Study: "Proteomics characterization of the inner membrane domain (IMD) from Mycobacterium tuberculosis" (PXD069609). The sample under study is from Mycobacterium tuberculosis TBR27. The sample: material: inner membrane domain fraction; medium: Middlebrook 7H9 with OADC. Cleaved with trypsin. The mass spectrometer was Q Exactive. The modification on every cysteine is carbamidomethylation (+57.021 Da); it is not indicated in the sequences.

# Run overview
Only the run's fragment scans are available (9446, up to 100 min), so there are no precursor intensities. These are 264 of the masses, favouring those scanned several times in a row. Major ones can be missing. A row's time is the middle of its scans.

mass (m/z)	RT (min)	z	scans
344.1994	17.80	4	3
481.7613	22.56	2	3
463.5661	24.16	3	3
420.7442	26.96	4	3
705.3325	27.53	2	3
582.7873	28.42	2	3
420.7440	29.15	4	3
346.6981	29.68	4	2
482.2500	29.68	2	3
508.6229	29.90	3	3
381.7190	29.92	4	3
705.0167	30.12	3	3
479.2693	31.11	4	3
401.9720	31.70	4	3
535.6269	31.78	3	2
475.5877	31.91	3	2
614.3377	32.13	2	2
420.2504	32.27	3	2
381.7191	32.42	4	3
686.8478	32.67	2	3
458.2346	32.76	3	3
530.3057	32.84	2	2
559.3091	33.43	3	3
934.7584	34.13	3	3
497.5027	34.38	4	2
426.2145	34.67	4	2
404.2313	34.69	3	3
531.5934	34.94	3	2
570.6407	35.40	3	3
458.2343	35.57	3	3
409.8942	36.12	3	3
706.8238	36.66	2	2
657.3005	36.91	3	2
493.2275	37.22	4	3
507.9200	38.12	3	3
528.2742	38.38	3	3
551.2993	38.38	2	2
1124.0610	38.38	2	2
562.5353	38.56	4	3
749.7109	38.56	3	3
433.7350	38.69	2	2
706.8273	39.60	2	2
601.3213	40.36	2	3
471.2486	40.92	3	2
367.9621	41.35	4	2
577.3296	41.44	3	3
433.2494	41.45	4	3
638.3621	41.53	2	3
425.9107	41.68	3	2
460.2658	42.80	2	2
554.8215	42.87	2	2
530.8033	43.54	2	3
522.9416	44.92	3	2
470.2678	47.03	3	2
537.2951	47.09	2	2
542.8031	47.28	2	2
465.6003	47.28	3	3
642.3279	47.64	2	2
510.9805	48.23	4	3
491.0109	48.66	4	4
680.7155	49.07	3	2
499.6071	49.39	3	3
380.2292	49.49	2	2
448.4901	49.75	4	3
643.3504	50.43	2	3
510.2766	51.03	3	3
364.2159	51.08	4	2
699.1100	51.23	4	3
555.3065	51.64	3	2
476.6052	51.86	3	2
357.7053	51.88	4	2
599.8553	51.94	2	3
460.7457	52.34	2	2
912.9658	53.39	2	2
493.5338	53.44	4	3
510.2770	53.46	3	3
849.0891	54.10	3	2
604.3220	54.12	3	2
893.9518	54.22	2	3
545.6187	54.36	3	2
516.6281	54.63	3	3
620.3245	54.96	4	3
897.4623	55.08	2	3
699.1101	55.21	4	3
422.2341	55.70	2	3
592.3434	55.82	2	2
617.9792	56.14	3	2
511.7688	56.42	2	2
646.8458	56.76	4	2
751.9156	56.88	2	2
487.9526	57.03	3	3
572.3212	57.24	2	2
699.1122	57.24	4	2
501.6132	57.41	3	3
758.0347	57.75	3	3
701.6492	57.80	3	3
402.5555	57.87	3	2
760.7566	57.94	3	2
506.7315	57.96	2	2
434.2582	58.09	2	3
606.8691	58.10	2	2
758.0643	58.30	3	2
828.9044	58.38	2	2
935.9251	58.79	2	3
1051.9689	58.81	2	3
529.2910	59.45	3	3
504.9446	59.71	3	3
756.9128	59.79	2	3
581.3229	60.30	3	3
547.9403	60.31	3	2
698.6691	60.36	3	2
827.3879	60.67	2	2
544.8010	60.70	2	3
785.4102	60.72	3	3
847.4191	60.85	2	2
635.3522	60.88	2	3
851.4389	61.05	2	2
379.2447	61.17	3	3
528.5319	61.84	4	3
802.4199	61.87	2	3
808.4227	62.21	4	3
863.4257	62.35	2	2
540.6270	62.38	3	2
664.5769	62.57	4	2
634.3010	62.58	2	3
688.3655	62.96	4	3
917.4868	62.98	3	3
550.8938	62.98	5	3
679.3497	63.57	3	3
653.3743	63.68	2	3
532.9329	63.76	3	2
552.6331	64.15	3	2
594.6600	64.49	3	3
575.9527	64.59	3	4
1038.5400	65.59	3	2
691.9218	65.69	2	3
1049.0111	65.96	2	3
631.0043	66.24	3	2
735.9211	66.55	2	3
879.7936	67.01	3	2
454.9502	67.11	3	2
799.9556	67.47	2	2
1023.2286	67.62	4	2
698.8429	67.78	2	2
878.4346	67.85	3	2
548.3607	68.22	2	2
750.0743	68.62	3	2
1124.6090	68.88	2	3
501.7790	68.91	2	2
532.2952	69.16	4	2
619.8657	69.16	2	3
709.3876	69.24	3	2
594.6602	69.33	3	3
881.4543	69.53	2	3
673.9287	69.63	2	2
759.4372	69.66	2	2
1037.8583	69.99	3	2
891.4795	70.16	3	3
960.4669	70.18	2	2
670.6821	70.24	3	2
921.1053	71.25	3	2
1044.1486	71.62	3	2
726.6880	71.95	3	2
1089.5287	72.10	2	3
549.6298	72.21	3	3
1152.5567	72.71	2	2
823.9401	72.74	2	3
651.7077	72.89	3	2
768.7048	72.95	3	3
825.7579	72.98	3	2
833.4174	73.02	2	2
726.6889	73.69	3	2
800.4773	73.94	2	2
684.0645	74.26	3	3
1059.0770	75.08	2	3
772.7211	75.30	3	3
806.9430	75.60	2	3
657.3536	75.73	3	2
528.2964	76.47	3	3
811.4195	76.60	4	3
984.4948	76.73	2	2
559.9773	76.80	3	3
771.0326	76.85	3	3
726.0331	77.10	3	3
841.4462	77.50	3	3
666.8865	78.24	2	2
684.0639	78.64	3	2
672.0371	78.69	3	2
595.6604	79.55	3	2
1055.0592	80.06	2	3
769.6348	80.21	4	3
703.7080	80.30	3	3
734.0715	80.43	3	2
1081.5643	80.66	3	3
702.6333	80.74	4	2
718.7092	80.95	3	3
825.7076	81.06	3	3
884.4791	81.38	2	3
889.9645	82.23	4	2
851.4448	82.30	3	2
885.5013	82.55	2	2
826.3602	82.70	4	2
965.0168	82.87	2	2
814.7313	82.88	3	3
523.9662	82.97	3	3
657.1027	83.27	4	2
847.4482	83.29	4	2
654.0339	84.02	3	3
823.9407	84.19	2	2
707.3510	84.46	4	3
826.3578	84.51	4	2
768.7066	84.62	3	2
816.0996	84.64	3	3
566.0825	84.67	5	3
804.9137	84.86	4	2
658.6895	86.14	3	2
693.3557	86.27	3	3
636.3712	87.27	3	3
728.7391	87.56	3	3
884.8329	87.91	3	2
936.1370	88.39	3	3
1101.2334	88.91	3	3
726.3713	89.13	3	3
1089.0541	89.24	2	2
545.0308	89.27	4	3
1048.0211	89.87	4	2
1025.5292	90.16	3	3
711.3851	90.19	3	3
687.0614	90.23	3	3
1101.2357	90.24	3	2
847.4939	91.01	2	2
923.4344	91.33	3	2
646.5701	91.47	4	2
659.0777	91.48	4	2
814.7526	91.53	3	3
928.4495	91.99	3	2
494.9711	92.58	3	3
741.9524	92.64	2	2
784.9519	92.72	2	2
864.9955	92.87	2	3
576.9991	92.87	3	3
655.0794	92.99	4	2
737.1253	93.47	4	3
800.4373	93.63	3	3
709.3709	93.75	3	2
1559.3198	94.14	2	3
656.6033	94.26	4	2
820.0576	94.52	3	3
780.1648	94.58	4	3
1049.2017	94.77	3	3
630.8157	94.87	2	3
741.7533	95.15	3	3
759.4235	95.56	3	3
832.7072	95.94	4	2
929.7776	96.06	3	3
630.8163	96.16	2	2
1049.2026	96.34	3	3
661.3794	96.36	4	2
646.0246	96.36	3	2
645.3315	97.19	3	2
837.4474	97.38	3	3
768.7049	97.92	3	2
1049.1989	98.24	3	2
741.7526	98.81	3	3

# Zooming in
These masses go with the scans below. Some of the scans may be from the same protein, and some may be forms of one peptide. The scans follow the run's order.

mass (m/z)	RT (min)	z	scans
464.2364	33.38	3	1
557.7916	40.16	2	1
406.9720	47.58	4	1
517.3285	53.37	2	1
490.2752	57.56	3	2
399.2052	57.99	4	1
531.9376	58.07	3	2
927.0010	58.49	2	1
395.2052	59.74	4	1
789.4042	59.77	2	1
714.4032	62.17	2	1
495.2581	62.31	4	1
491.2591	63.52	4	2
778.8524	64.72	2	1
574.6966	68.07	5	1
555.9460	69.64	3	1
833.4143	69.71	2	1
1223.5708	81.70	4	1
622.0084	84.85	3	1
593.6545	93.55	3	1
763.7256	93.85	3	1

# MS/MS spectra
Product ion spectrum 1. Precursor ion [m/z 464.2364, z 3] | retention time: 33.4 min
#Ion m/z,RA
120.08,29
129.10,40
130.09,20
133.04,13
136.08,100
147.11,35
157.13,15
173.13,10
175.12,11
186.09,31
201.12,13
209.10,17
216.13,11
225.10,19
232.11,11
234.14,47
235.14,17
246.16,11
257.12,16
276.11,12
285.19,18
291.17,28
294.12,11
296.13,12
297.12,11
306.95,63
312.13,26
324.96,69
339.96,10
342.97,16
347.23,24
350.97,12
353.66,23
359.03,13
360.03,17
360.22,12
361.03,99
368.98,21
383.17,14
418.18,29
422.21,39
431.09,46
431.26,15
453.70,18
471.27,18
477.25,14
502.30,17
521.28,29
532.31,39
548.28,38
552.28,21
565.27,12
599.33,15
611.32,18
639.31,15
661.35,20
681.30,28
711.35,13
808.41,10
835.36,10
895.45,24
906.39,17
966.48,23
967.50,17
Identified fragments:
- y(1) +K, 147.11
- y(2) +S, 234.14
- y(3) +L, 347.23
- y(5) +GQ, 532.31
- y(6) +E, 661.35
- y(7) +F, 808.41
- y(8) +S, 895.45
- y(9) +A, 966.48
- y(10)^2 +H, 552.28
- y(12)^2 +SS, 639.31
- b(2) +LS, 201.12
- y(1)-H2O, 129.10
- y(1)-NH3, 130.09
- y(2)-H2O, 216.13
- b(6)-H2O, 565.27
- a(2), 173.13
- internal SSH-H2O, 294.12
- internal SHA, 296.13
- internal SSH, 312.13
- internal SSHA, 383.17
- imm(F), 120.08
- y(2) M+1, 235.14
- y(9) M+1, 967.50
Top hit: LSSHASFEGQLSK [99%]
From: DNA polymerase III subunit alpha (dnaE1, P9WNT7)

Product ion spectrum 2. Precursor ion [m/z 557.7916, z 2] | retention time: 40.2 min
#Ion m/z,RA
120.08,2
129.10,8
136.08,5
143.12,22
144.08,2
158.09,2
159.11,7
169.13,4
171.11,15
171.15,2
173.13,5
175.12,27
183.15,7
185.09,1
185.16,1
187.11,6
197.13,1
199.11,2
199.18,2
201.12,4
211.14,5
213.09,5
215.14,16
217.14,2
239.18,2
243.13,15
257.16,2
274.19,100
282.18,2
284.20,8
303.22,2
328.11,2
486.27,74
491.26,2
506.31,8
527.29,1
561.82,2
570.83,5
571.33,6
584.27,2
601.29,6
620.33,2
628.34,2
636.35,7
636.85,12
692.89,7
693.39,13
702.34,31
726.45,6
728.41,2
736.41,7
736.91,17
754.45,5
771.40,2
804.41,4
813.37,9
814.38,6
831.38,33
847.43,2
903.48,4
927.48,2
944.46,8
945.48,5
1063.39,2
Identified fragments:
- y(1) +R, 175.12
- y(2) +V, 274.19
- y(4) +PD, 486.27
- y(5) +D, 601.29
- y(6) +T, 702.34
- y(7) +E, 831.38
- y(8) +I, 944.46
- b(2) +GL, 171.11
- b(3) +I, 284.20
- y(1)-NH3, 158.09
- y(2)-NH3, 257.16
- y(5)-NH3, 584.27
- y(7)-H2O, 813.37
- a(2), 143.12
- internal DP-CO, 185.09
- internal DP, 213.09
- internal IE-CO, 215.14
- internal IE, 243.13
- internal DPD, 328.11
- y(7)-H2O M+1, 814.38
- y(8) M+1, 945.48
Top hit: GLIETDPDVR [99%]
From: DNA polymerase III subunit alpha (dnaE1, P9WNT7)

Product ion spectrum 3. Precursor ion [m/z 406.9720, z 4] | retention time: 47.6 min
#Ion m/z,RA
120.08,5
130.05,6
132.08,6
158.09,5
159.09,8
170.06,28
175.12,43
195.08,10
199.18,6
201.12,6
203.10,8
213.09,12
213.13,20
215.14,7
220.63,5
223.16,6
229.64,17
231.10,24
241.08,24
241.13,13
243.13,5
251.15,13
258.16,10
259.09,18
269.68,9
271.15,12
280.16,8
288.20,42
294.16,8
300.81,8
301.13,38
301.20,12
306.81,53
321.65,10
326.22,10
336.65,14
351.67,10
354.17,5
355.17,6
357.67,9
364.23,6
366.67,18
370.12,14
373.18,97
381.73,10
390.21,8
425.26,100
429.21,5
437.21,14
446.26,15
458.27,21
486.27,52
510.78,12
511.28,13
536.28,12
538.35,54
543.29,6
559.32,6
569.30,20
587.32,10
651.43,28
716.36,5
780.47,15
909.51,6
Identified fragments:
- y(1) +R, 175.12
- y(2) +L, 288.20
- y(3) +H, 425.26
- y(3)^2, 213.13
- y(4) +L, 538.35
- y(4)^2, 269.68
- y(5) +L, 651.43
- y(5)^2, 326.22
- y(1)-NH3, 158.09
- internal LLH, 364.23
Top hit: AMTQQLGM(+15.99)PLLHLR [65%] or AM(+15.99)TQQLGMPLLHLR [25%]
From: Epoxide hydrolase (ephE, A0A654T6C1)

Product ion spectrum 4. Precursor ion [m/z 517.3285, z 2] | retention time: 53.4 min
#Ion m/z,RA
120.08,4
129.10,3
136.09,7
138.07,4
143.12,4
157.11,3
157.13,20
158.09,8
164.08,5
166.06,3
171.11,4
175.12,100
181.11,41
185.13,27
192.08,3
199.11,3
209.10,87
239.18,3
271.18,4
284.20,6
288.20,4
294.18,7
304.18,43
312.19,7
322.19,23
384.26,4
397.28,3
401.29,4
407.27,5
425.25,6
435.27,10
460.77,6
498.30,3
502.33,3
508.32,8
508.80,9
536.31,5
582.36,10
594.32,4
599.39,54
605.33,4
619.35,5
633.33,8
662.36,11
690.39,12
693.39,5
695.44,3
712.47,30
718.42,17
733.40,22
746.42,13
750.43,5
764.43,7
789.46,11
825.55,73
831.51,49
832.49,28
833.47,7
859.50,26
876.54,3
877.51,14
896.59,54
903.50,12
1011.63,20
Identified fragments:
- y(1) +R, 175.12
- y(2) +L, 288.20
- y(3) +L, 401.29
- y(4) +T, 502.33
- y(5) +P, 599.39
- y(6) +L, 712.47
- y(7) +L, 825.55
- y(8) +A, 896.59
- b(2) +HA, 209.10
- b(3) +L, 322.19
- b(4) +L, 435.27
- y(1)-H2O, 157.11
- y(1)-NH3, 158.09
- y(2)-NH3, 271.18
- y(3)-NH3, 384.26
- y(5)-NH3, 582.36
- y(6)-NH3, 695.44
- b(3)-H2O, 304.18
- a(2), 181.11
- a(4), 407.27
- internal AL-CO, 157.13
- internal PT-CO, 171.11
- internal AL, 185.13
- internal PT, 199.11
- internal LPT-H2O, 294.18
- internal LPT, 312.19
Top hit: HALLPTLLR [99%]
From: Epoxide hydrolase (ephE, A0A654T6C1)

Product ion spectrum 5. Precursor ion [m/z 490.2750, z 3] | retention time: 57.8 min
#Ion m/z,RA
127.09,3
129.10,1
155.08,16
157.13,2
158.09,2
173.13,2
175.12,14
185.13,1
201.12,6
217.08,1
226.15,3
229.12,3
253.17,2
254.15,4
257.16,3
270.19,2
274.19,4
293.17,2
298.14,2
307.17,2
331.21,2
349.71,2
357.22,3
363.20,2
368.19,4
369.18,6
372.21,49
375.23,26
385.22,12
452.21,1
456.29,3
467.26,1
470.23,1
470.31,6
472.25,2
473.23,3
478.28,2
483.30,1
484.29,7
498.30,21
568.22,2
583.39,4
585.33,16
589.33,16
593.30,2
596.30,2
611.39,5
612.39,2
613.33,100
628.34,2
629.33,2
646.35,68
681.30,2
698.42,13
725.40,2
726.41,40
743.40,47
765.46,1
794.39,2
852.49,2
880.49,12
Identified fragments:
- y(1) +R, 175.12
- y(2) +V, 274.19
- y(3) +T, 375.23
- y(5) +VD, 589.33
- y(6) +G, 646.35
- y(7) +P, 743.40
- y(7)^2, 372.21
- b(2) +DL, 229.12
- b(3) +R, 385.22
- b(4) +V, 484.29
- b(5) +E, 613.33
- b(5)^2, 307.17
- b(6) +I, 726.41
- b(8) +PG, 880.49
- y(1)-NH3, 158.09
- y(2)-NH3, 257.16
- y(4)-H2O, 472.25
- y(4)-NH3, 473.23
- y(6)-H2O, 628.34
- y(6)-NH3, 629.33
- y(7)-H2O, 725.40
- y(7)-H2O^2, 363.20
- b(3)-NH3, 368.19
- b(4)-NH3, 467.26
- b(5)-NH3, 596.30
- a(2), 201.12
- a(3), 357.22
- a(4), 456.29
- a(5), 585.33
- a(6), 698.42
- a(8), 852.49
- internal PG-CO, 127.09
- internal PG, 155.08
- internal DT, 217.08
- internal PGV, 254.15
- internal LR, 270.19
- internal PGVD, 369.18
- internal PGVDT, 470.23
- internal LRVE, 498.30
Top hit: DLRVEIPGVDTVR [99%]
From: Bacterioferritin BfrB (bfrB, P9WNE5)

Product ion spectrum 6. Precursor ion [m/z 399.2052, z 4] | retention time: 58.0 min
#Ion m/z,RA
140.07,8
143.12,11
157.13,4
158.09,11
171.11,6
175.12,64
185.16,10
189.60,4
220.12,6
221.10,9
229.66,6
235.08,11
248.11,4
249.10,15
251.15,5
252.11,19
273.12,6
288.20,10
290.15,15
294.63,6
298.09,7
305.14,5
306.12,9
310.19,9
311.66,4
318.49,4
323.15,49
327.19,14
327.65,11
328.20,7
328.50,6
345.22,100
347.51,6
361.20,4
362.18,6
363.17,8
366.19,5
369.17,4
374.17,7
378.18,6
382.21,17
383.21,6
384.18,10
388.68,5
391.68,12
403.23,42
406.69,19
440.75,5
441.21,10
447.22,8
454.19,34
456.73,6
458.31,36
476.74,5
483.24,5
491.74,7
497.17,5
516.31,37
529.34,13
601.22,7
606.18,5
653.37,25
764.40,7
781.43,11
Identified fragments:
- y(1) +R, 175.12
- y(2) +D, 290.15
- y(3) +L, 403.23
- y(4) +L, 516.31
- y(5) +H, 653.37
- y(5)^2, 327.19
- y(6) +Q, 781.43
- y(7)^2 +V, 440.75
- b(2) +NH, 252.11
- b(3) +A, 323.15
- b(4) +M, 454.19
- b(5) +M(+15.99), 601.22
- y(1)-NH3, 158.09
- y(2)-NH3, 273.12
- y(6)-H2O^2, 382.21
- b(2)-NH3, 235.08
- b(3)-H2O, 305.14
- b(3)-NH3, 306.12
- prec-CH4SO^4, 383.21
- internal HL, 251.15
Top hit: NHAMM(+15.99)LVQHLLDR [95%]
From: Bacterioferritin BfrB (bfrB, P9WNE5)

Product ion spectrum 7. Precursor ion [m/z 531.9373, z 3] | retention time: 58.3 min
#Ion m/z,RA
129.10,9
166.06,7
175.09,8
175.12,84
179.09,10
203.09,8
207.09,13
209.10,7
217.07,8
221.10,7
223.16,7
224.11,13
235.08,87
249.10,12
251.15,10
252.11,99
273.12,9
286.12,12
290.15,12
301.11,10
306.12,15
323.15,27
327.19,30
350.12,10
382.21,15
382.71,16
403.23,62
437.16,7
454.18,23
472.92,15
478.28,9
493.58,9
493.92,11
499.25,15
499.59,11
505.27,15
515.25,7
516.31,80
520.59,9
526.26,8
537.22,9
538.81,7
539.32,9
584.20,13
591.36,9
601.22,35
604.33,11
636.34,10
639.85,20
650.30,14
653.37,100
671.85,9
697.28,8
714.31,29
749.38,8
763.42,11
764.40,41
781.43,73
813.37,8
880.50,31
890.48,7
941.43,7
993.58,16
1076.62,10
Same neutral mass as scan 6, at another charge and at about the same time. The peaks in common include that scan's b(5), y(1), y(2), y(3), y(4), y(5), y(5)^2 and y(6).
Identified fragments:
- y(1) +R, 175.12
- y(2) +D, 290.15
- y(3) +L, 403.23
- y(4) +L, 516.31
- y(5) +H, 653.37
- y(5)^2, 327.19
- y(6) +Q, 781.43
- y(7) +V, 880.50
- y(8) +L, 993.58
- y(10)^2 +MM(+15.99), 636.34
- y(11)^2 +A, 671.85
- y(12)^3 +H, 493.92
- b(2) +NH, 252.11
- b(3) +A, 323.15
- b(4) +M, 454.18
- b(5) +M(+15.99), 601.22
- b(5)^2, 301.11
- b(6) +L, 714.31
- b(7) +V, 813.37
- b(8) +Q, 941.43
- y(2)-NH3, 273.12
- y(6)-H2O, 763.42
- y(6)-NH3, 764.40
- y(6)-H2O^2, 382.21
- y(6)-NH3^2, 382.71
- y(9)-CH4SO, 1076.62
- y(10)-CH4SO^2, 604.33
- y(11)-CH4SO^2, 639.85
- b(2)-NH3, 235.08
- b(3)-NH3, 306.12
- b(4)-NH3, 437.16
- b(5)-CH4SO, 537.22
- b(5)-NH3, 584.20
- b(6)-CH4SO, 650.30
- b(6)-NH3, 697.28
- b(7)-CH4SO, 749.38
- a(2), 224.11
- prec-NH3^3, 526.26
- internal AM-CO, 175.09
- internal AM, 203.09
- internal HA, 209.10
- internal HL-CO, 223.16
- internal HL, 251.15
- internal AMM(+15.99), 350.12
- internal LVQH, 478.28
Top hit: NHAMM(+15.99)LVQHLLDR [98%]
From: Bacterioferritin BfrB (bfrB, P9WNE5)

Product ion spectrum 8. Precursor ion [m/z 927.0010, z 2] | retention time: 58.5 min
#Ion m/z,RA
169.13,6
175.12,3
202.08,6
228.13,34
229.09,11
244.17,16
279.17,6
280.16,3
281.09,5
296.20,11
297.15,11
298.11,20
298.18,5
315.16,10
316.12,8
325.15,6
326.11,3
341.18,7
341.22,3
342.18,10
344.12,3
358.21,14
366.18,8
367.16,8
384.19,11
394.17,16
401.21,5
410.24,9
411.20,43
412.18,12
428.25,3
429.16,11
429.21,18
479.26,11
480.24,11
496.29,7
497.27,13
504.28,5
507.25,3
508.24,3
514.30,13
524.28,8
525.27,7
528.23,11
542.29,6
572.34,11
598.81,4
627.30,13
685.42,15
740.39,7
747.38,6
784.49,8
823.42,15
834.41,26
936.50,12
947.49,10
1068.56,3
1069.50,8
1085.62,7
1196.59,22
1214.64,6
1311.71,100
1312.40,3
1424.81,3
Identified fragments:
- y(2) +PK, 244.17
- y(3) +N, 358.21
- y(5) +TI, 572.34
- y(6) +L, 685.42
- y(7) +V, 784.49
- y(10) +SDV, 1085.62
- y(12) +PE, 1311.71
- y(13) +L, 1424.81
- b(2) +LN, 228.13
- b(3) +N, 342.18
- b(4) +S, 429.21
- b(5) +L, 542.29
- b(10), 1069.50
- y(3)-NH3, 341.18
- b(3)-NH3, 325.15
- b(4)-H2O, 411.20
- b(4)-NH3, 412.18
- b(5)-H2O, 524.28
- b(5)-NH3, 525.27
- a(4), 401.21
- a(5), 514.30
- internal NS, 202.08
- internal NN, 229.09
- internal SLP-H2O, 280.16
- internal NSL-H2O, 297.15
- internal NNS-H2O, 298.11
- internal SLP, 298.18
- internal NSL, 315.16
- internal NNS, 316.12
- internal PESD, 429.16
- internal PESDV, 528.23
- internal PESDVV, 627.30
Top hit: LNNSLPESDVVLTINPK [99%]
From: Probable CDP-diacylglycerol pyrophosphatase (cdh, P9WPG9)

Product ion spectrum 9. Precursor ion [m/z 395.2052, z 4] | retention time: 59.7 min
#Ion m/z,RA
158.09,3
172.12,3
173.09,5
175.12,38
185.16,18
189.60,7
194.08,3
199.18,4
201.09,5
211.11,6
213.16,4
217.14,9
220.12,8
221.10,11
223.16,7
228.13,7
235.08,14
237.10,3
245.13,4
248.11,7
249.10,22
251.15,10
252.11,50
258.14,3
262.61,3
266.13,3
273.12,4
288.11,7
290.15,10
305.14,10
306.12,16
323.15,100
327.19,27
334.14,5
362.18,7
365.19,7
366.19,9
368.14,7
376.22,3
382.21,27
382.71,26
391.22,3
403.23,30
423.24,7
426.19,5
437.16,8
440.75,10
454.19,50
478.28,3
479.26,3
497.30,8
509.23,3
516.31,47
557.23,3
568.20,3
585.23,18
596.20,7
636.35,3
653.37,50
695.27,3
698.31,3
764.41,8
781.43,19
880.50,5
Relative to scan 7, this peptide measures about 16.00 Da lighter. Recurring here: that scan's y(1), y(2), y(3), y(4), y(5), y(5)^2, y(6) and y(7). Shifted by that mass: scan 7's b(5) to 585.23, b(6) to 698.31.
Identified fragments:
- y(1) +R, 175.12
- y(2) +D, 290.15
- y(3) +L, 403.23
- y(4) +L, 516.31
- y(5) +H, 653.37
- y(5)^2, 327.19
- y(6) +Q, 781.43
- y(6)^2, 391.22
- y(7) +V, 880.50
- y(7)^2, 440.75
- y(8)^2 +L, 497.30
- b(2) +NH, 252.11
- b(3) +A, 323.15
- b(4) +M, 454.19
- b(5) +M, 585.23
- b(6) +L, 698.31
- y(1)-NH3, 158.09
- y(2)-NH3, 273.12
- y(5)-NH3, 636.35
- y(6)-NH3, 764.41
- y(6)-H2O^2, 382.21
- y(6)-NH3^2, 382.71
- b(2)-NH3, 235.08
- b(3)-H2O, 305.14
- b(3)-NH3, 306.12
- b(4)-NH3, 437.16
- b(5)-NH3, 568.20
- a(4), 426.19
- a(5), 557.23
- internal LV-CO, 185.16
- internal LV, 213.16
- internal ML-CO, 217.14
- internal HL-CO, 223.16
- internal VQ, 228.13
- internal ML, 245.13
- internal HL, 251.15
- internal QH, 266.13
- internal VQH, 365.19
- internal LVQH, 478.28
- internal HLLD, 479.26
Top hit: NHAMMLVQHLLDR [99%]
From: Bacterioferritin BfrB (bfrB, P9WNE5)

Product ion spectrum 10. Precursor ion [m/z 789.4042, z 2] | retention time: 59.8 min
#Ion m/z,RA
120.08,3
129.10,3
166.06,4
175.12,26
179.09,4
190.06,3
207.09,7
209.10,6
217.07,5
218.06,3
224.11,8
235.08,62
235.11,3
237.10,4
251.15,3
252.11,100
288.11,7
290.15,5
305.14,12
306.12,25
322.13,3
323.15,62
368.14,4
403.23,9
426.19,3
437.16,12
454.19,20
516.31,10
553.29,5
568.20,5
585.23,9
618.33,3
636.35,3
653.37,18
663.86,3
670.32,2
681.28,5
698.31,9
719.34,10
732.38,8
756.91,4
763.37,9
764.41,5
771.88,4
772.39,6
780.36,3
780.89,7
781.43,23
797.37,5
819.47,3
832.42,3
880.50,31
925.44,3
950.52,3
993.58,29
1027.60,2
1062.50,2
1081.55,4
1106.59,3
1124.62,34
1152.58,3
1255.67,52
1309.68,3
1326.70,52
Same neutral mass as scan 9, in a different charge state and at about the same time. The peaks in common include scan 9's b(6), y(1), y(2), y(3), y(4), y(5), y(6) and y(7).
Identified fragments:
- y(1) +R, 175.12
- y(2) +D, 290.15
- y(3) +L, 403.23
- y(4) +L, 516.31
- y(5) +H, 653.37
- y(6) +Q, 781.43
- y(7) +V, 880.50
- y(8) +L, 993.58
- y(9) +M, 1124.62
- y(10) +M, 1255.67
- y(11) +A, 1326.70
- y(11)^2, 663.86
- y(12)^2 +H, 732.38
- b(2) +NH, 252.11
- b(3) +A, 323.15
- b(4) +M, 454.19
- b(5) +M, 585.23
- b(6) +L, 698.31
- b(7) +V, 797.37
- b(8) +Q, 925.44
- b(9) +H, 1062.50
- y(5)-NH3, 636.35
- y(6)-NH3, 764.41
- y(11)-NH3, 1309.68
- b(2)-NH3, 235.08
- b(3)-H2O, 305.14
- b(3)-NH3, 306.12
- b(4)-NH3, 437.16
- b(5)-NH3, 568.20
- b(6)-NH3, 681.28
- a(2), 224.11
- a(4), 426.19
- a(6), 670.32
- prec-NH3^2, 780.89
- internal HA, 209.10
- internal HL, 251.15
Top hit: NHAMMLVQHLLDR [99%]
From: Bacterioferritin BfrB (bfrB, P9WNE5)

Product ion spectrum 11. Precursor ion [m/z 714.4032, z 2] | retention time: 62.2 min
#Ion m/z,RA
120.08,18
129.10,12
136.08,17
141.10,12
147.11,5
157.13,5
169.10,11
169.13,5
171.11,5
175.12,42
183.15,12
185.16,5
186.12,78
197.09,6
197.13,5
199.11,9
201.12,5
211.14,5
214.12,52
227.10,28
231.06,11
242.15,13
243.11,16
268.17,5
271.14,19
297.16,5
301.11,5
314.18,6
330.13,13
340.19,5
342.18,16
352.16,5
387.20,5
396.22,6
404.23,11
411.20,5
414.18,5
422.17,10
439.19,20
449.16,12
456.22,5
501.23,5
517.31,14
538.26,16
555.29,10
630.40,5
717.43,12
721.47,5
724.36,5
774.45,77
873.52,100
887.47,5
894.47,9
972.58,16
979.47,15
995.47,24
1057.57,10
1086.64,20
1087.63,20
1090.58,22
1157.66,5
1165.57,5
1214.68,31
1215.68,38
Identified fragments:
- y(1) +R, 175.12
- y(3) +QT, 404.23
- y(4) +L, 517.31
- y(5) +L, 630.40
- y(6) +S, 717.43
- y(7) +G, 774.45
- y(8) +V, 873.52
- y(9) +V, 972.58
- y(10) +N, 1086.64
- y(11) +A, 1157.66
- y(12) +G, 1214.68
- b(2) +NV, 214.12
- b(3) +G, 271.14
- b(4) +A, 342.18
- b(5) +N, 456.22
- b(6) +V, 555.29
- y(3)-NH3, 387.20
- b(2)-NH3, 197.09
- b(5)-NH3, 439.19
- b(6)-NH3, 538.26
- b(10)-NH3, 894.47
- a(2), 186.12
- a(4), 314.18
- internal SL, 201.12
- internal LQ, 242.15
- internal GAN, 243.11
- y(10) M+1, 1087.63
- y(12) M+1, 1215.68
Top hit: NVGANVVGSLLQTR [99%]
From: DNA polymerase III subunit alpha (dnaE1, P9WNT7)

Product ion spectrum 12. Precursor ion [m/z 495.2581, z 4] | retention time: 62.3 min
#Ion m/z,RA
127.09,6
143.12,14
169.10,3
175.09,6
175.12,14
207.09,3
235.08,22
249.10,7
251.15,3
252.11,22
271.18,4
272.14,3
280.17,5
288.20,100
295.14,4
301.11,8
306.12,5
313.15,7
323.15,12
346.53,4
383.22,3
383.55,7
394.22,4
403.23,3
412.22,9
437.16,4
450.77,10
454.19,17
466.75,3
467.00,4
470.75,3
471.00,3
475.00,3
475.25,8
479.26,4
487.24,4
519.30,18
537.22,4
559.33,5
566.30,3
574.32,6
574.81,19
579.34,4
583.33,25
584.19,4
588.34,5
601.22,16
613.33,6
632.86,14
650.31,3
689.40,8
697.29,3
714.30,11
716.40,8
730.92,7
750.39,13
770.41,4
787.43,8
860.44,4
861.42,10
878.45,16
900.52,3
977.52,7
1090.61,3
Relative to scan 6, this peptide measures about 384.21 Da heavier. The peaks in common include that scan's b(2), b(3), b(4), b(5) and y(1). Shifted by that mass, divided by the ion's charge: that scan's y(5)^2 to 519.30 (y(8)^2 here), y(7)^2 to 632.86 (y(10)^2 here).
Identified fragments:
- y(1) +R, 175.12
- y(2) +L, 288.20
- y(3) +D, 403.23
- y(4) +R, 559.33
- y(4)^2, 280.17
- y(6)^2 +LD, 394.22
- y(7)^2 +L, 450.77
- y(8)^2 +H, 519.30
- y(8)^3, 346.53
- y(9)^2 +Q, 583.33
- y(10)^2 +V, 632.86
- y(11)^2 +L, 689.40
- y(15)^4, 466.75
- b(2) +NH, 252.11
- b(3) +A, 323.15
- b(4) +M, 454.19
- b(5) +M(+15.99), 601.22
- b(5)^2, 301.11
- b(6) +L, 714.30
- y(2)-NH3, 271.18
- y(6)-NH3, 770.41
- y(9)-H2O^2, 574.32
- y(9)-NH3^2, 574.81
- b(2)-NH3, 235.08
- b(3)-NH3, 306.12
- b(4)-NH3, 437.16
- b(5)-CH4SO, 537.22
- b(5)-NH3, 584.19
- b(6)-CH4SO, 650.31
- prec-CH4SO^4, 479.26
- internal HL, 251.15
- internal DR, 272.14
- y(15)^4 M+1, 467.00
Top hit: NHAMM(+15.99)LVQHLLDRDLR [95%]
From: Bacterioferritin BfrB (bfrB, P9WNE5)

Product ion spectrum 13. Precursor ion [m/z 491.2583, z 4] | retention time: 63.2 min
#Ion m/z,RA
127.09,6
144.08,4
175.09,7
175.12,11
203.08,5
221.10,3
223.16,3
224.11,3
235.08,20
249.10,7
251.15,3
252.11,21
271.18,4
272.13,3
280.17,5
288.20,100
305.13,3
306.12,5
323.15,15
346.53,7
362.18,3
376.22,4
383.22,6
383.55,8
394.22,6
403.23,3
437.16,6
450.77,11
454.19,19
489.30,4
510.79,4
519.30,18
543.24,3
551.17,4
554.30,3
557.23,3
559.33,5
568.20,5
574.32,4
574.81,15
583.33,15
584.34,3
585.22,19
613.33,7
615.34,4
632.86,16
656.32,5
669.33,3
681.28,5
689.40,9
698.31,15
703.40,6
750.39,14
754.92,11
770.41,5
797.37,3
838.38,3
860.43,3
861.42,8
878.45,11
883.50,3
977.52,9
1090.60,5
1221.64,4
Compared with scan 12, this peptide measures about 16.00 Da lighter. Shared peaks include that scan's y(4)^2, y(6)^2, y(7)^2, y(8)^2, y(8)^3, y(9)^2, y(10)^2 and y(11)^2. Shifted by that mass: scan 12's b(5) to 585.22, b(6) to 698.31.
Identified fragments:
- y(1) +R, 175.12
- y(2) +L, 288.20
- y(3) +D, 403.23
- y(4) +R, 559.33
- y(4)^2, 280.17
- y(6)^2 +LD, 394.22
- y(7)^2 +L, 450.77
- y(8)^2 +H, 519.30
- y(8)^3, 346.53
- y(9)^2 +Q, 583.33
- y(10)^2 +V, 632.86
- y(11)^2 +L, 689.40
- y(12)^2 +M, 754.92
- b(2) +NH, 252.11
- b(3) +A, 323.15
- b(4) +M, 454.19
- b(5) +M, 585.22
- b(6) +L, 698.31
- b(7) +V, 797.37
- y(2)-NH3, 271.18
- y(6)-NH3, 770.41
- y(7)-NH3, 883.50
- y(8)-NH3^2, 510.79
- y(9)-H2O^2, 574.32
- y(9)-NH3^2, 574.81
- b(2)-NH3, 235.08
- b(3)-H2O, 305.13
- b(3)-NH3, 306.12
- b(4)-NH3, 437.16
- b(5)-NH3, 568.20
- b(6)-NH3, 681.28
- a(2), 224.11
- a(5), 557.23
- internal AM-CO, 175.09
- internal AM, 203.08
- internal HL-CO, 223.16
- internal HL, 251.15
- internal DR, 272.13
Top hit: NHAMMLVQHLLDRDLR [99%]
From: Bacterioferritin BfrB (bfrB, P9WNE5)

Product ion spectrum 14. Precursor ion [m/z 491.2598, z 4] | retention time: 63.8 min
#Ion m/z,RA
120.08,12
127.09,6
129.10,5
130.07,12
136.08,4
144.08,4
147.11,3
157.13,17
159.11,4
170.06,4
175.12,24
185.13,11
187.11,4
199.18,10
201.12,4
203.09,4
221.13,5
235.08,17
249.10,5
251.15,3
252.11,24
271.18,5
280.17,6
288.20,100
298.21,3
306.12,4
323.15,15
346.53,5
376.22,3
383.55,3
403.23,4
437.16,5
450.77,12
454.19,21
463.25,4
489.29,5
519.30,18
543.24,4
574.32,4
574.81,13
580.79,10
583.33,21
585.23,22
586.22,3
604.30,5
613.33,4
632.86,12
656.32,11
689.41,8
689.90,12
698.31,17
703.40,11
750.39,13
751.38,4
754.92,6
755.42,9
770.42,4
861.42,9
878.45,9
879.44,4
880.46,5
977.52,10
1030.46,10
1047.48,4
Same precursor as scan 13. Shared peaks include that scan's y(4)^2, y(7)^2, y(8)^2, y(8)^3, y(9)^2, y(10)^2, y(11)^2 and y(12)^2.
Identified fragments:
- y(1) +R, 175.12
- y(2) +L, 288.20
- y(3) +D, 403.23
- y(4)^2 +R, 280.17
- y(7)^2 +LLD, 450.77
- y(8)^2 +H, 519.30
- y(8)^3, 346.53
- y(9)^2 +Q, 583.33
- y(10)^2 +V, 632.86
- y(11)^2 +L, 689.41
- y(12)^2 +M, 754.92
- b(2) +NH, 252.11
- b(3) +A, 323.15
- b(4) +M, 454.19
- b(5) +M, 585.23
- b(6) +L, 698.31
- y(2)-NH3, 271.18
- y(9)-H2O^2, 574.32
- y(9)-NH3^2, 574.81
- b(2)-NH3, 235.08
- b(3)-NH3, 306.12
- b(4)-NH3, 437.16
- internal AM, 203.09
- internal HL, 251.15
- b(5) M+1, 586.22
- y(11)^2 M+1, 689.90
- y(12)^2 M+1, 755.42
Top hit: NHAMMLVQHLLDRDLR [99%]
From: Bacterioferritin BfrB (bfrB, P9WNE5)

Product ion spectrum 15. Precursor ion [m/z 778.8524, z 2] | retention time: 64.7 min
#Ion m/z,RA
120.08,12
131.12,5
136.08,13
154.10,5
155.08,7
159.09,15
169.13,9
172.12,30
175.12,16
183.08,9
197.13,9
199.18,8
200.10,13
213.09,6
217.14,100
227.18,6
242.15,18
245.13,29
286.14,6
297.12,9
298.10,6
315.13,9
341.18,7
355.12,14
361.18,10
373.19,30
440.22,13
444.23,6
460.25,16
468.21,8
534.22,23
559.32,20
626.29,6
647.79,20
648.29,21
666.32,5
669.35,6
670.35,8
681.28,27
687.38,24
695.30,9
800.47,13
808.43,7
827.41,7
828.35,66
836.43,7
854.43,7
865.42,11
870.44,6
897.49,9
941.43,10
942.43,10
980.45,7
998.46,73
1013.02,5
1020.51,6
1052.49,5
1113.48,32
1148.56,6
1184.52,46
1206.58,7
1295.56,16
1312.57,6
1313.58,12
Identified fragments:
- y(4), 534.22
- y(5) +F, 681.28
- y(6) +F, 828.35
- y(7) +I, 941.43
- y(8) +G, 998.46
- y(9) +D, 1113.48
- y(10) +A, 1184.52
- y(11) +Q, 1312.57
- b(2) +ML, 245.13
- b(3) +Q, 373.19
- b(4) +A, 444.23
- y(8)-H2O, 980.45
- y(11)-NH3, 1295.56
- y(11)-H2O^2, 647.79
- a(2), 217.14
- internal QA, 200.10
- internal LQ, 242.15
- internal DGI, 286.14
- internal QAD, 315.13
- imm(F), 120.08
- y(11)-H2O^2 M+1, 648.29
- y(7) M+1, 942.43
Top hit: MLQADGIFFREDD [99%]
From: FkbM family methyltransferase (ERS007720_03513, A0A655IC56)

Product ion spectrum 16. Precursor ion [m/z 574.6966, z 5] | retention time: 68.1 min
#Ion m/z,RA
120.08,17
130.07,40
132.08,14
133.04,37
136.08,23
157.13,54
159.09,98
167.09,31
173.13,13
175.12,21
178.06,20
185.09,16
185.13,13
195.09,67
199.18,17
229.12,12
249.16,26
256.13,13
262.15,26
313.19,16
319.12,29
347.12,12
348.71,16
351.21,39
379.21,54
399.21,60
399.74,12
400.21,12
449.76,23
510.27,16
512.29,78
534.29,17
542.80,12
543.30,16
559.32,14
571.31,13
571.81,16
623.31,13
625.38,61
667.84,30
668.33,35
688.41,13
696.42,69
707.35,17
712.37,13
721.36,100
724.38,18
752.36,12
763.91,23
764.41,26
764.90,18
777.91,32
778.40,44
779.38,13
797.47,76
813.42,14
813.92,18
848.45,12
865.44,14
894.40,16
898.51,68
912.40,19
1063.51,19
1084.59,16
Identified fragments:
- y(1) +R, 175.12
- y(2) +S, 262.15
- y(3) +H, 399.21
- y(4) +L, 512.29
- y(5) +L, 625.38
- y(5)^2, 313.19
- y(6) +A, 696.42
- y(6)^2, 348.71
- y(7) +T, 797.47
- y(8) +T, 898.51
- y(8)^2, 449.76
- y(9) +W, 1084.59
- y(9)^2, 542.80
- y(20)^3, 712.37
- b(2) +AL, 185.13
- b(4) +GH, 379.21
- b(12)^2, 571.31
- b(16)^2, 721.36
- b(17)^2 +L, 777.91
- b(18)^2 +A, 813.42
- y(9)-NH3^2, 534.29
- a(2), 157.13
- a(4), 351.21
- internal GH-CO, 167.09
- internal PS, 185.09
- internal GH, 195.09
- internal PSA, 256.13
- internal CW-CO, 319.12
- internal CW, 347.12
- imm(C(cam)), 133.04
- imm(W), 159.09
- y(3) M+1, 400.21
- y(9)^2 M+1, 543.30
- b(12)^2 M+1, 571.81
- b(17)^2 M+1, 778.40
- b(18)^2 M+1, 813.92
Top hit: ALGHPSATLVGHADGGLACWTTALLHSR [99%]
From: Epoxide hydrolase (ephE, A0A654T6C1)

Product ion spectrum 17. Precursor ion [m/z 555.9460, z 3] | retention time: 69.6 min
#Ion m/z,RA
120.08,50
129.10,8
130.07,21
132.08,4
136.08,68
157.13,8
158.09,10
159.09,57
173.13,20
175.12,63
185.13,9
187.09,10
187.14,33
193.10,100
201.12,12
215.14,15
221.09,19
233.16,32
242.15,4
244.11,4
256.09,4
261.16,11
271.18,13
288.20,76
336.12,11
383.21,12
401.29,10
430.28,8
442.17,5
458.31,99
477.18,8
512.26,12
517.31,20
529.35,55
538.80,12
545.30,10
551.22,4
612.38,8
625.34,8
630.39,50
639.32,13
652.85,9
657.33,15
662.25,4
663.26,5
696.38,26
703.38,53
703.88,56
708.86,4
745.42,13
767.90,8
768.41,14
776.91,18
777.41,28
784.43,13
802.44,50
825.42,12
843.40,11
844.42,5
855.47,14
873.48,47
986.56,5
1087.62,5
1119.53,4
Identified fragments:
- y(1) +R, 175.12
- y(2) +I, 288.20
- y(3) +L, 401.29
- y(4) +G, 458.31
- y(5) +A, 529.35
- y(6) +T, 630.39
- y(7) +D, 745.42
- y(8) +G, 802.44
- y(9) +A, 873.48
- y(10) +L, 986.56
- y(11) +T, 1087.62
- b(2) +GY, 221.09
- b(3) +D, 336.12
- y(1)-NH3, 158.09
- y(2)-NH3, 271.18
- y(6)-H2O, 612.38
- y(8)-H2O, 784.43
- y(9)-H2O, 855.47
- b(6)-H2O, 662.25
- a(2), 193.10
- internal LA-CO, 157.13
- internal LA, 185.13
- internal TL-CO, 187.14
- internal TL, 215.14
- internal LAG, 242.15
- internal GW, 244.11
- imm(Y), 136.08
- imm(W), 159.09
Top hit: GYDGWTLAGDTAGLIR [99%]
From: Epoxide hydrolase (ephE, A0A654T6C1)

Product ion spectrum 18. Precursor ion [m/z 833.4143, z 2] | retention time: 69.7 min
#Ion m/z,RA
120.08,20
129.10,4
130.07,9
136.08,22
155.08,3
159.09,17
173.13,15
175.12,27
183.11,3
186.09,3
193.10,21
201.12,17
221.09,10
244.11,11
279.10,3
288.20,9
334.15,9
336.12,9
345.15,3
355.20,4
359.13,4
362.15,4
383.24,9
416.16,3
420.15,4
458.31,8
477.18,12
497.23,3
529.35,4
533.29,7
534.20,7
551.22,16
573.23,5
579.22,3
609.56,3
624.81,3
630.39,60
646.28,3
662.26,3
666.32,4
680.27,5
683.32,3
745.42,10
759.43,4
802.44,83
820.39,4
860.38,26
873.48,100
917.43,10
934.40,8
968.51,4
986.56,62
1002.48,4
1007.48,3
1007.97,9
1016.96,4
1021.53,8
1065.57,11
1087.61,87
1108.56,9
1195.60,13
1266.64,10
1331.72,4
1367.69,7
The same neutral mass as scan 17, at another charge and at about the same time. Recurring here: scan 17's y(4), y(5), y(6), y(7), y(8), y(9), y(10) and y(11).
Identified fragments:
- y(1) +R, 175.12
- y(2) +I, 288.20
- y(4) +GL, 458.31
- y(5) +A, 529.35
- y(6) +T, 630.39
- y(7) +D, 745.42
- y(8) +G, 802.44
- y(9) +A, 873.48
- y(10) +L, 986.56
- y(11) +T, 1087.61
- b(2) +GY, 221.09
- b(3) +D, 336.12
- b(5) +GW, 579.22
- b(6) +T, 680.27
- b(6)-H2O, 662.26
- a(2), 193.10
- a(5), 551.22
- internal GW, 244.11
- internal YD, 279.10
- internal DGW, 359.13
- imm(Y), 136.08
- imm(W), 159.09
Top hit: GYDGWTLAGDTAGLIR [99%]
From: Epoxide hydrolase (ephE, A0A654T6C1)

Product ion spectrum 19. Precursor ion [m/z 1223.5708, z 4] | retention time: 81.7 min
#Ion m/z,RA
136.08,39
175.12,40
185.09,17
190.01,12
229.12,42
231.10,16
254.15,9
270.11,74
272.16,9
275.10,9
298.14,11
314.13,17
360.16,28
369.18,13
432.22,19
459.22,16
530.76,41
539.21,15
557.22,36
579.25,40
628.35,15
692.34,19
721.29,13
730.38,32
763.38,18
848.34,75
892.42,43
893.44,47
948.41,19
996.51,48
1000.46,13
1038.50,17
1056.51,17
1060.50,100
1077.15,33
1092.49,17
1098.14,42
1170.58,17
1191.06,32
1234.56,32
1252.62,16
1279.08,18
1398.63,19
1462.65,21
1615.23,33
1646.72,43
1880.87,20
Identified fragments: nothing assigned
Top hit: not identified

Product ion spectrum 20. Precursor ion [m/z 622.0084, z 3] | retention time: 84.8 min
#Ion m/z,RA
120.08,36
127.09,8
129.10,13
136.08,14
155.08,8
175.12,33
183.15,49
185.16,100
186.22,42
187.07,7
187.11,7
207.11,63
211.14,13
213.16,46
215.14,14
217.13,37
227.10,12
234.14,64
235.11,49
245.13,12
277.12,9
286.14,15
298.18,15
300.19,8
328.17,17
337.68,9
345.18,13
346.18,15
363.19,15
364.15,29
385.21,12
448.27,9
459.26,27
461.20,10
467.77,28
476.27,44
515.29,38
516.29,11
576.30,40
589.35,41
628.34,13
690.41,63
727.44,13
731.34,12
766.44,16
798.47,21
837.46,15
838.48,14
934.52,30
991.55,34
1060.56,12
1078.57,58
Identified fragments:
- y(2) +SK, 234.14
- y(3) +E, 363.19
- y(4) +L, 476.27
- y(5) +I, 589.35
- y(6) +T, 690.41
- y(8) +PF, 934.52
- y(8)^2, 467.77
- y(9) +G, 991.55
- y(10) +S, 1078.57
- b(2) +IV, 213.16
- b(3) +S, 300.19
- b(5) +FE, 576.30
- y(1)-H2O, 129.10
- y(3)-H2O, 345.18
- y(10)-H2O, 1060.56
- a(2), 185.16
- internal GP-CO, 127.09
- internal GP, 155.08
- internal PL-CO, 183.15
- internal VS, 187.11
- internal SF-CO, 207.11
- internal PL, 211.14
- internal TI, 215.14
- internal PF-CO, 217.13
- internal EP, 227.10
- internal SF, 235.11
- internal PF, 245.13
- internal FE, 277.12
- internal PLS, 298.18
- internal PFT-H2O, 328.17
- internal PFT, 346.18
- internal SFE, 364.15
- internal PFTI, 459.26
- internal SFEP, 461.20
- imm(F), 120.08
Top hit: IVSFEPLSGPFTILESK [99%]
From: FkbM family methyltransferase (ERS007720_03513, A0A655IC56)

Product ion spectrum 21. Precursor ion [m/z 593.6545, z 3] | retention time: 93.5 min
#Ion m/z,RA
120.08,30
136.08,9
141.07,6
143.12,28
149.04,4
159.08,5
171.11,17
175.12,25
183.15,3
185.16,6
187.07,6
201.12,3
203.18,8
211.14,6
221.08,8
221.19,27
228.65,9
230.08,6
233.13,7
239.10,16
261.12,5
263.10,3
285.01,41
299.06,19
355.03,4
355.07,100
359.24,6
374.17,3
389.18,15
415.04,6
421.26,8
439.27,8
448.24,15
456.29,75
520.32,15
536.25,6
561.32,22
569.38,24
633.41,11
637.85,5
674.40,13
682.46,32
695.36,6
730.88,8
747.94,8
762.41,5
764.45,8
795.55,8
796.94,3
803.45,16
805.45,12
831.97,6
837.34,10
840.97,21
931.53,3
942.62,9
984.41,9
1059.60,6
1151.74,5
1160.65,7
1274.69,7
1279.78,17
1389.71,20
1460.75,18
Identified fragments:
- y(1) +R, 175.12
- y(3) +LA, 359.24
- y(4) +P, 456.29
- y(4)^2, 228.65
- y(5) +I, 569.38
- y(6) +L, 682.46
- y(7) +L, 795.55
- y(8) +F, 942.62
- y(13)^2, 796.94
- b(2) +AD, 187.07
- b(7), 837.34
- b(8) +F, 984.41
- y(4)-NH3, 439.27
- a(2), 159.08
- internal PYQ, 389.18
- internal PYQF, 536.25
- internal PYQFLL, 762.41
- imm(F), 120.08
- imm(Y), 136.08
Top hit: ADFDPYQFLLIPLAR [99%]
From: Probable CDP-diacylglycerol pyrophosphatase (cdh, P9WPG9)

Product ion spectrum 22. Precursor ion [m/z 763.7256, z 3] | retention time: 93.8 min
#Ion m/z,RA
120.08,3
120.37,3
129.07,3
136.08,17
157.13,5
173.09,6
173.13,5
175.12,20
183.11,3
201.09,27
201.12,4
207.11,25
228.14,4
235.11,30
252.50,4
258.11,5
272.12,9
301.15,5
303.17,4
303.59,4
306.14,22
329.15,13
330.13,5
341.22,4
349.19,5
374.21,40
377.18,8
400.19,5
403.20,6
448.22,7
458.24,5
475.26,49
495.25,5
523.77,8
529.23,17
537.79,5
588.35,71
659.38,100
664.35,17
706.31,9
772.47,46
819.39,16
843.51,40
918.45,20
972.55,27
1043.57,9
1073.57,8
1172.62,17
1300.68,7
Identified fragments:
- y(1) +R, 175.12
- y(2) +Q, 303.17
- y(3) +A, 374.21
- y(4) +T, 475.26
- y(5) +L, 588.35
- y(6) +A, 659.38
- y(7) +L, 772.47
- y(8) +A, 843.51
- y(9) +E, 972.55
- y(10) +A, 1043.57
- y(11) +E, 1172.62
- y(13) +GA, 1300.68
- b(2) +AY, 235.11
- b(3) +A, 306.14
- b(4) +A, 377.18
- b(5) +A, 448.22
- b(7) +EE, 706.31
- b(8) +L, 819.39
- b(9) +V, 918.45
- y(4)-NH3, 458.24
- a(2), 207.11
- a(4), 349.19
- internal AG, 129.07
- internal TA, 173.09
- internal AE, 201.09
- internal VAG, 228.14
- internal GAE, 258.11
- internal AAE, 272.12
- internal TAQ, 301.15
- internal AGAE, 329.15
- internal AEE, 330.13
- internal LVAG, 341.22
- imm(Y), 136.08
Top hit: AYAAAEELVAGAEAEALALTAQR [99%]
From: DNA polymerase III subunit delta' (dnaX, A0A655IFJ3)

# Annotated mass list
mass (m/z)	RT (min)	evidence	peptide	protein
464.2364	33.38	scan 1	LSSHASFEGQLSK	dnaE1
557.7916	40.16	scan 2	GLIETDPDVR	dnaE1
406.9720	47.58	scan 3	AMTQQLGM(+15.99)PLLHLR (site uncertain)	ephE
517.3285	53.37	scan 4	HALLPTLLR	ephE
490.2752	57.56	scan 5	DLRVEIPGVDTVR	bfrB
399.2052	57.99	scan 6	NHAMM(+15.99)LVQHLLDR	bfrB
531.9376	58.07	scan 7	NHAMM(+15.99)LVQHLLDR	bfrB
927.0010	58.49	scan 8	LNNSLPESDVVLTINPK	cdh
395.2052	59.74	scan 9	NHAMMLVQHLLDR	bfrB
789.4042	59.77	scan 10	NHAMMLVQHLLDR	bfrB
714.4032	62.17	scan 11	NVGANVVGSLLQTR	dnaE1
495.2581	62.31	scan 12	NHAMM(+15.99)LVQHLLDRDLR	bfrB
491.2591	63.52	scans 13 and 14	NHAMMLVQHLLDRDLR	bfrB
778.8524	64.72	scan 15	MLQADGIFFREDD	FkbM family methyltransferase (A0A655IC56)
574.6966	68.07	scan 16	ALGHPSATLVGHADGGLACWTTALLHSR	ephE
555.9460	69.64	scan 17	GYDGWTLAGDTAGLIR	ephE
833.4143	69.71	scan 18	GYDGWTLAGDTAGLIR	ephE
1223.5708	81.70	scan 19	unassigned	-
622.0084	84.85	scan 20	IVSFEPLSGPFTILESK	FkbM family methyltransferase (A0A655IC56)
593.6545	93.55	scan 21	ADFDPYQFLLIPLAR	cdh
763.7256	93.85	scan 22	AYAAAEELVAGAEAEALALTAQR	dnaX

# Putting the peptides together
- Scans 1, 2 and 11: 3 peptides of DNA polymerase III subunit alpha (dnaE1, P9WNT7). These scans cover residues 124-136, 515-524 and 866-879 of its 1184 residues.
- Scans 3, 4, 16, 17 and 18: 4 peptides of Epoxide hydrolase (ephE, A0A654T6C1). These scans cover residues 99-142, 170-178 and 257-270 of its 327 residues.
- Scans 5, 6, 7, 9, 10, 12, 13 and 14: 3 peptides of Bacterioferritin BfrB (bfrB, P9WNE5). These scans cover residues 57-82 of its 181 residues.
- Scans 8 and 21: 2 peptides of Probable CDP-diacylglycerol pyrophosphatase (cdh, P9WPG9). These scans cover residues 79-93 and 125-141 of its 260 residues.
- Scans 15 and 20: 2 peptides of FkbM family methyltransferase (ERS007720_03513, A0A655IC56). These scans cover residues 66-82 and 231-243 of its 243 residues.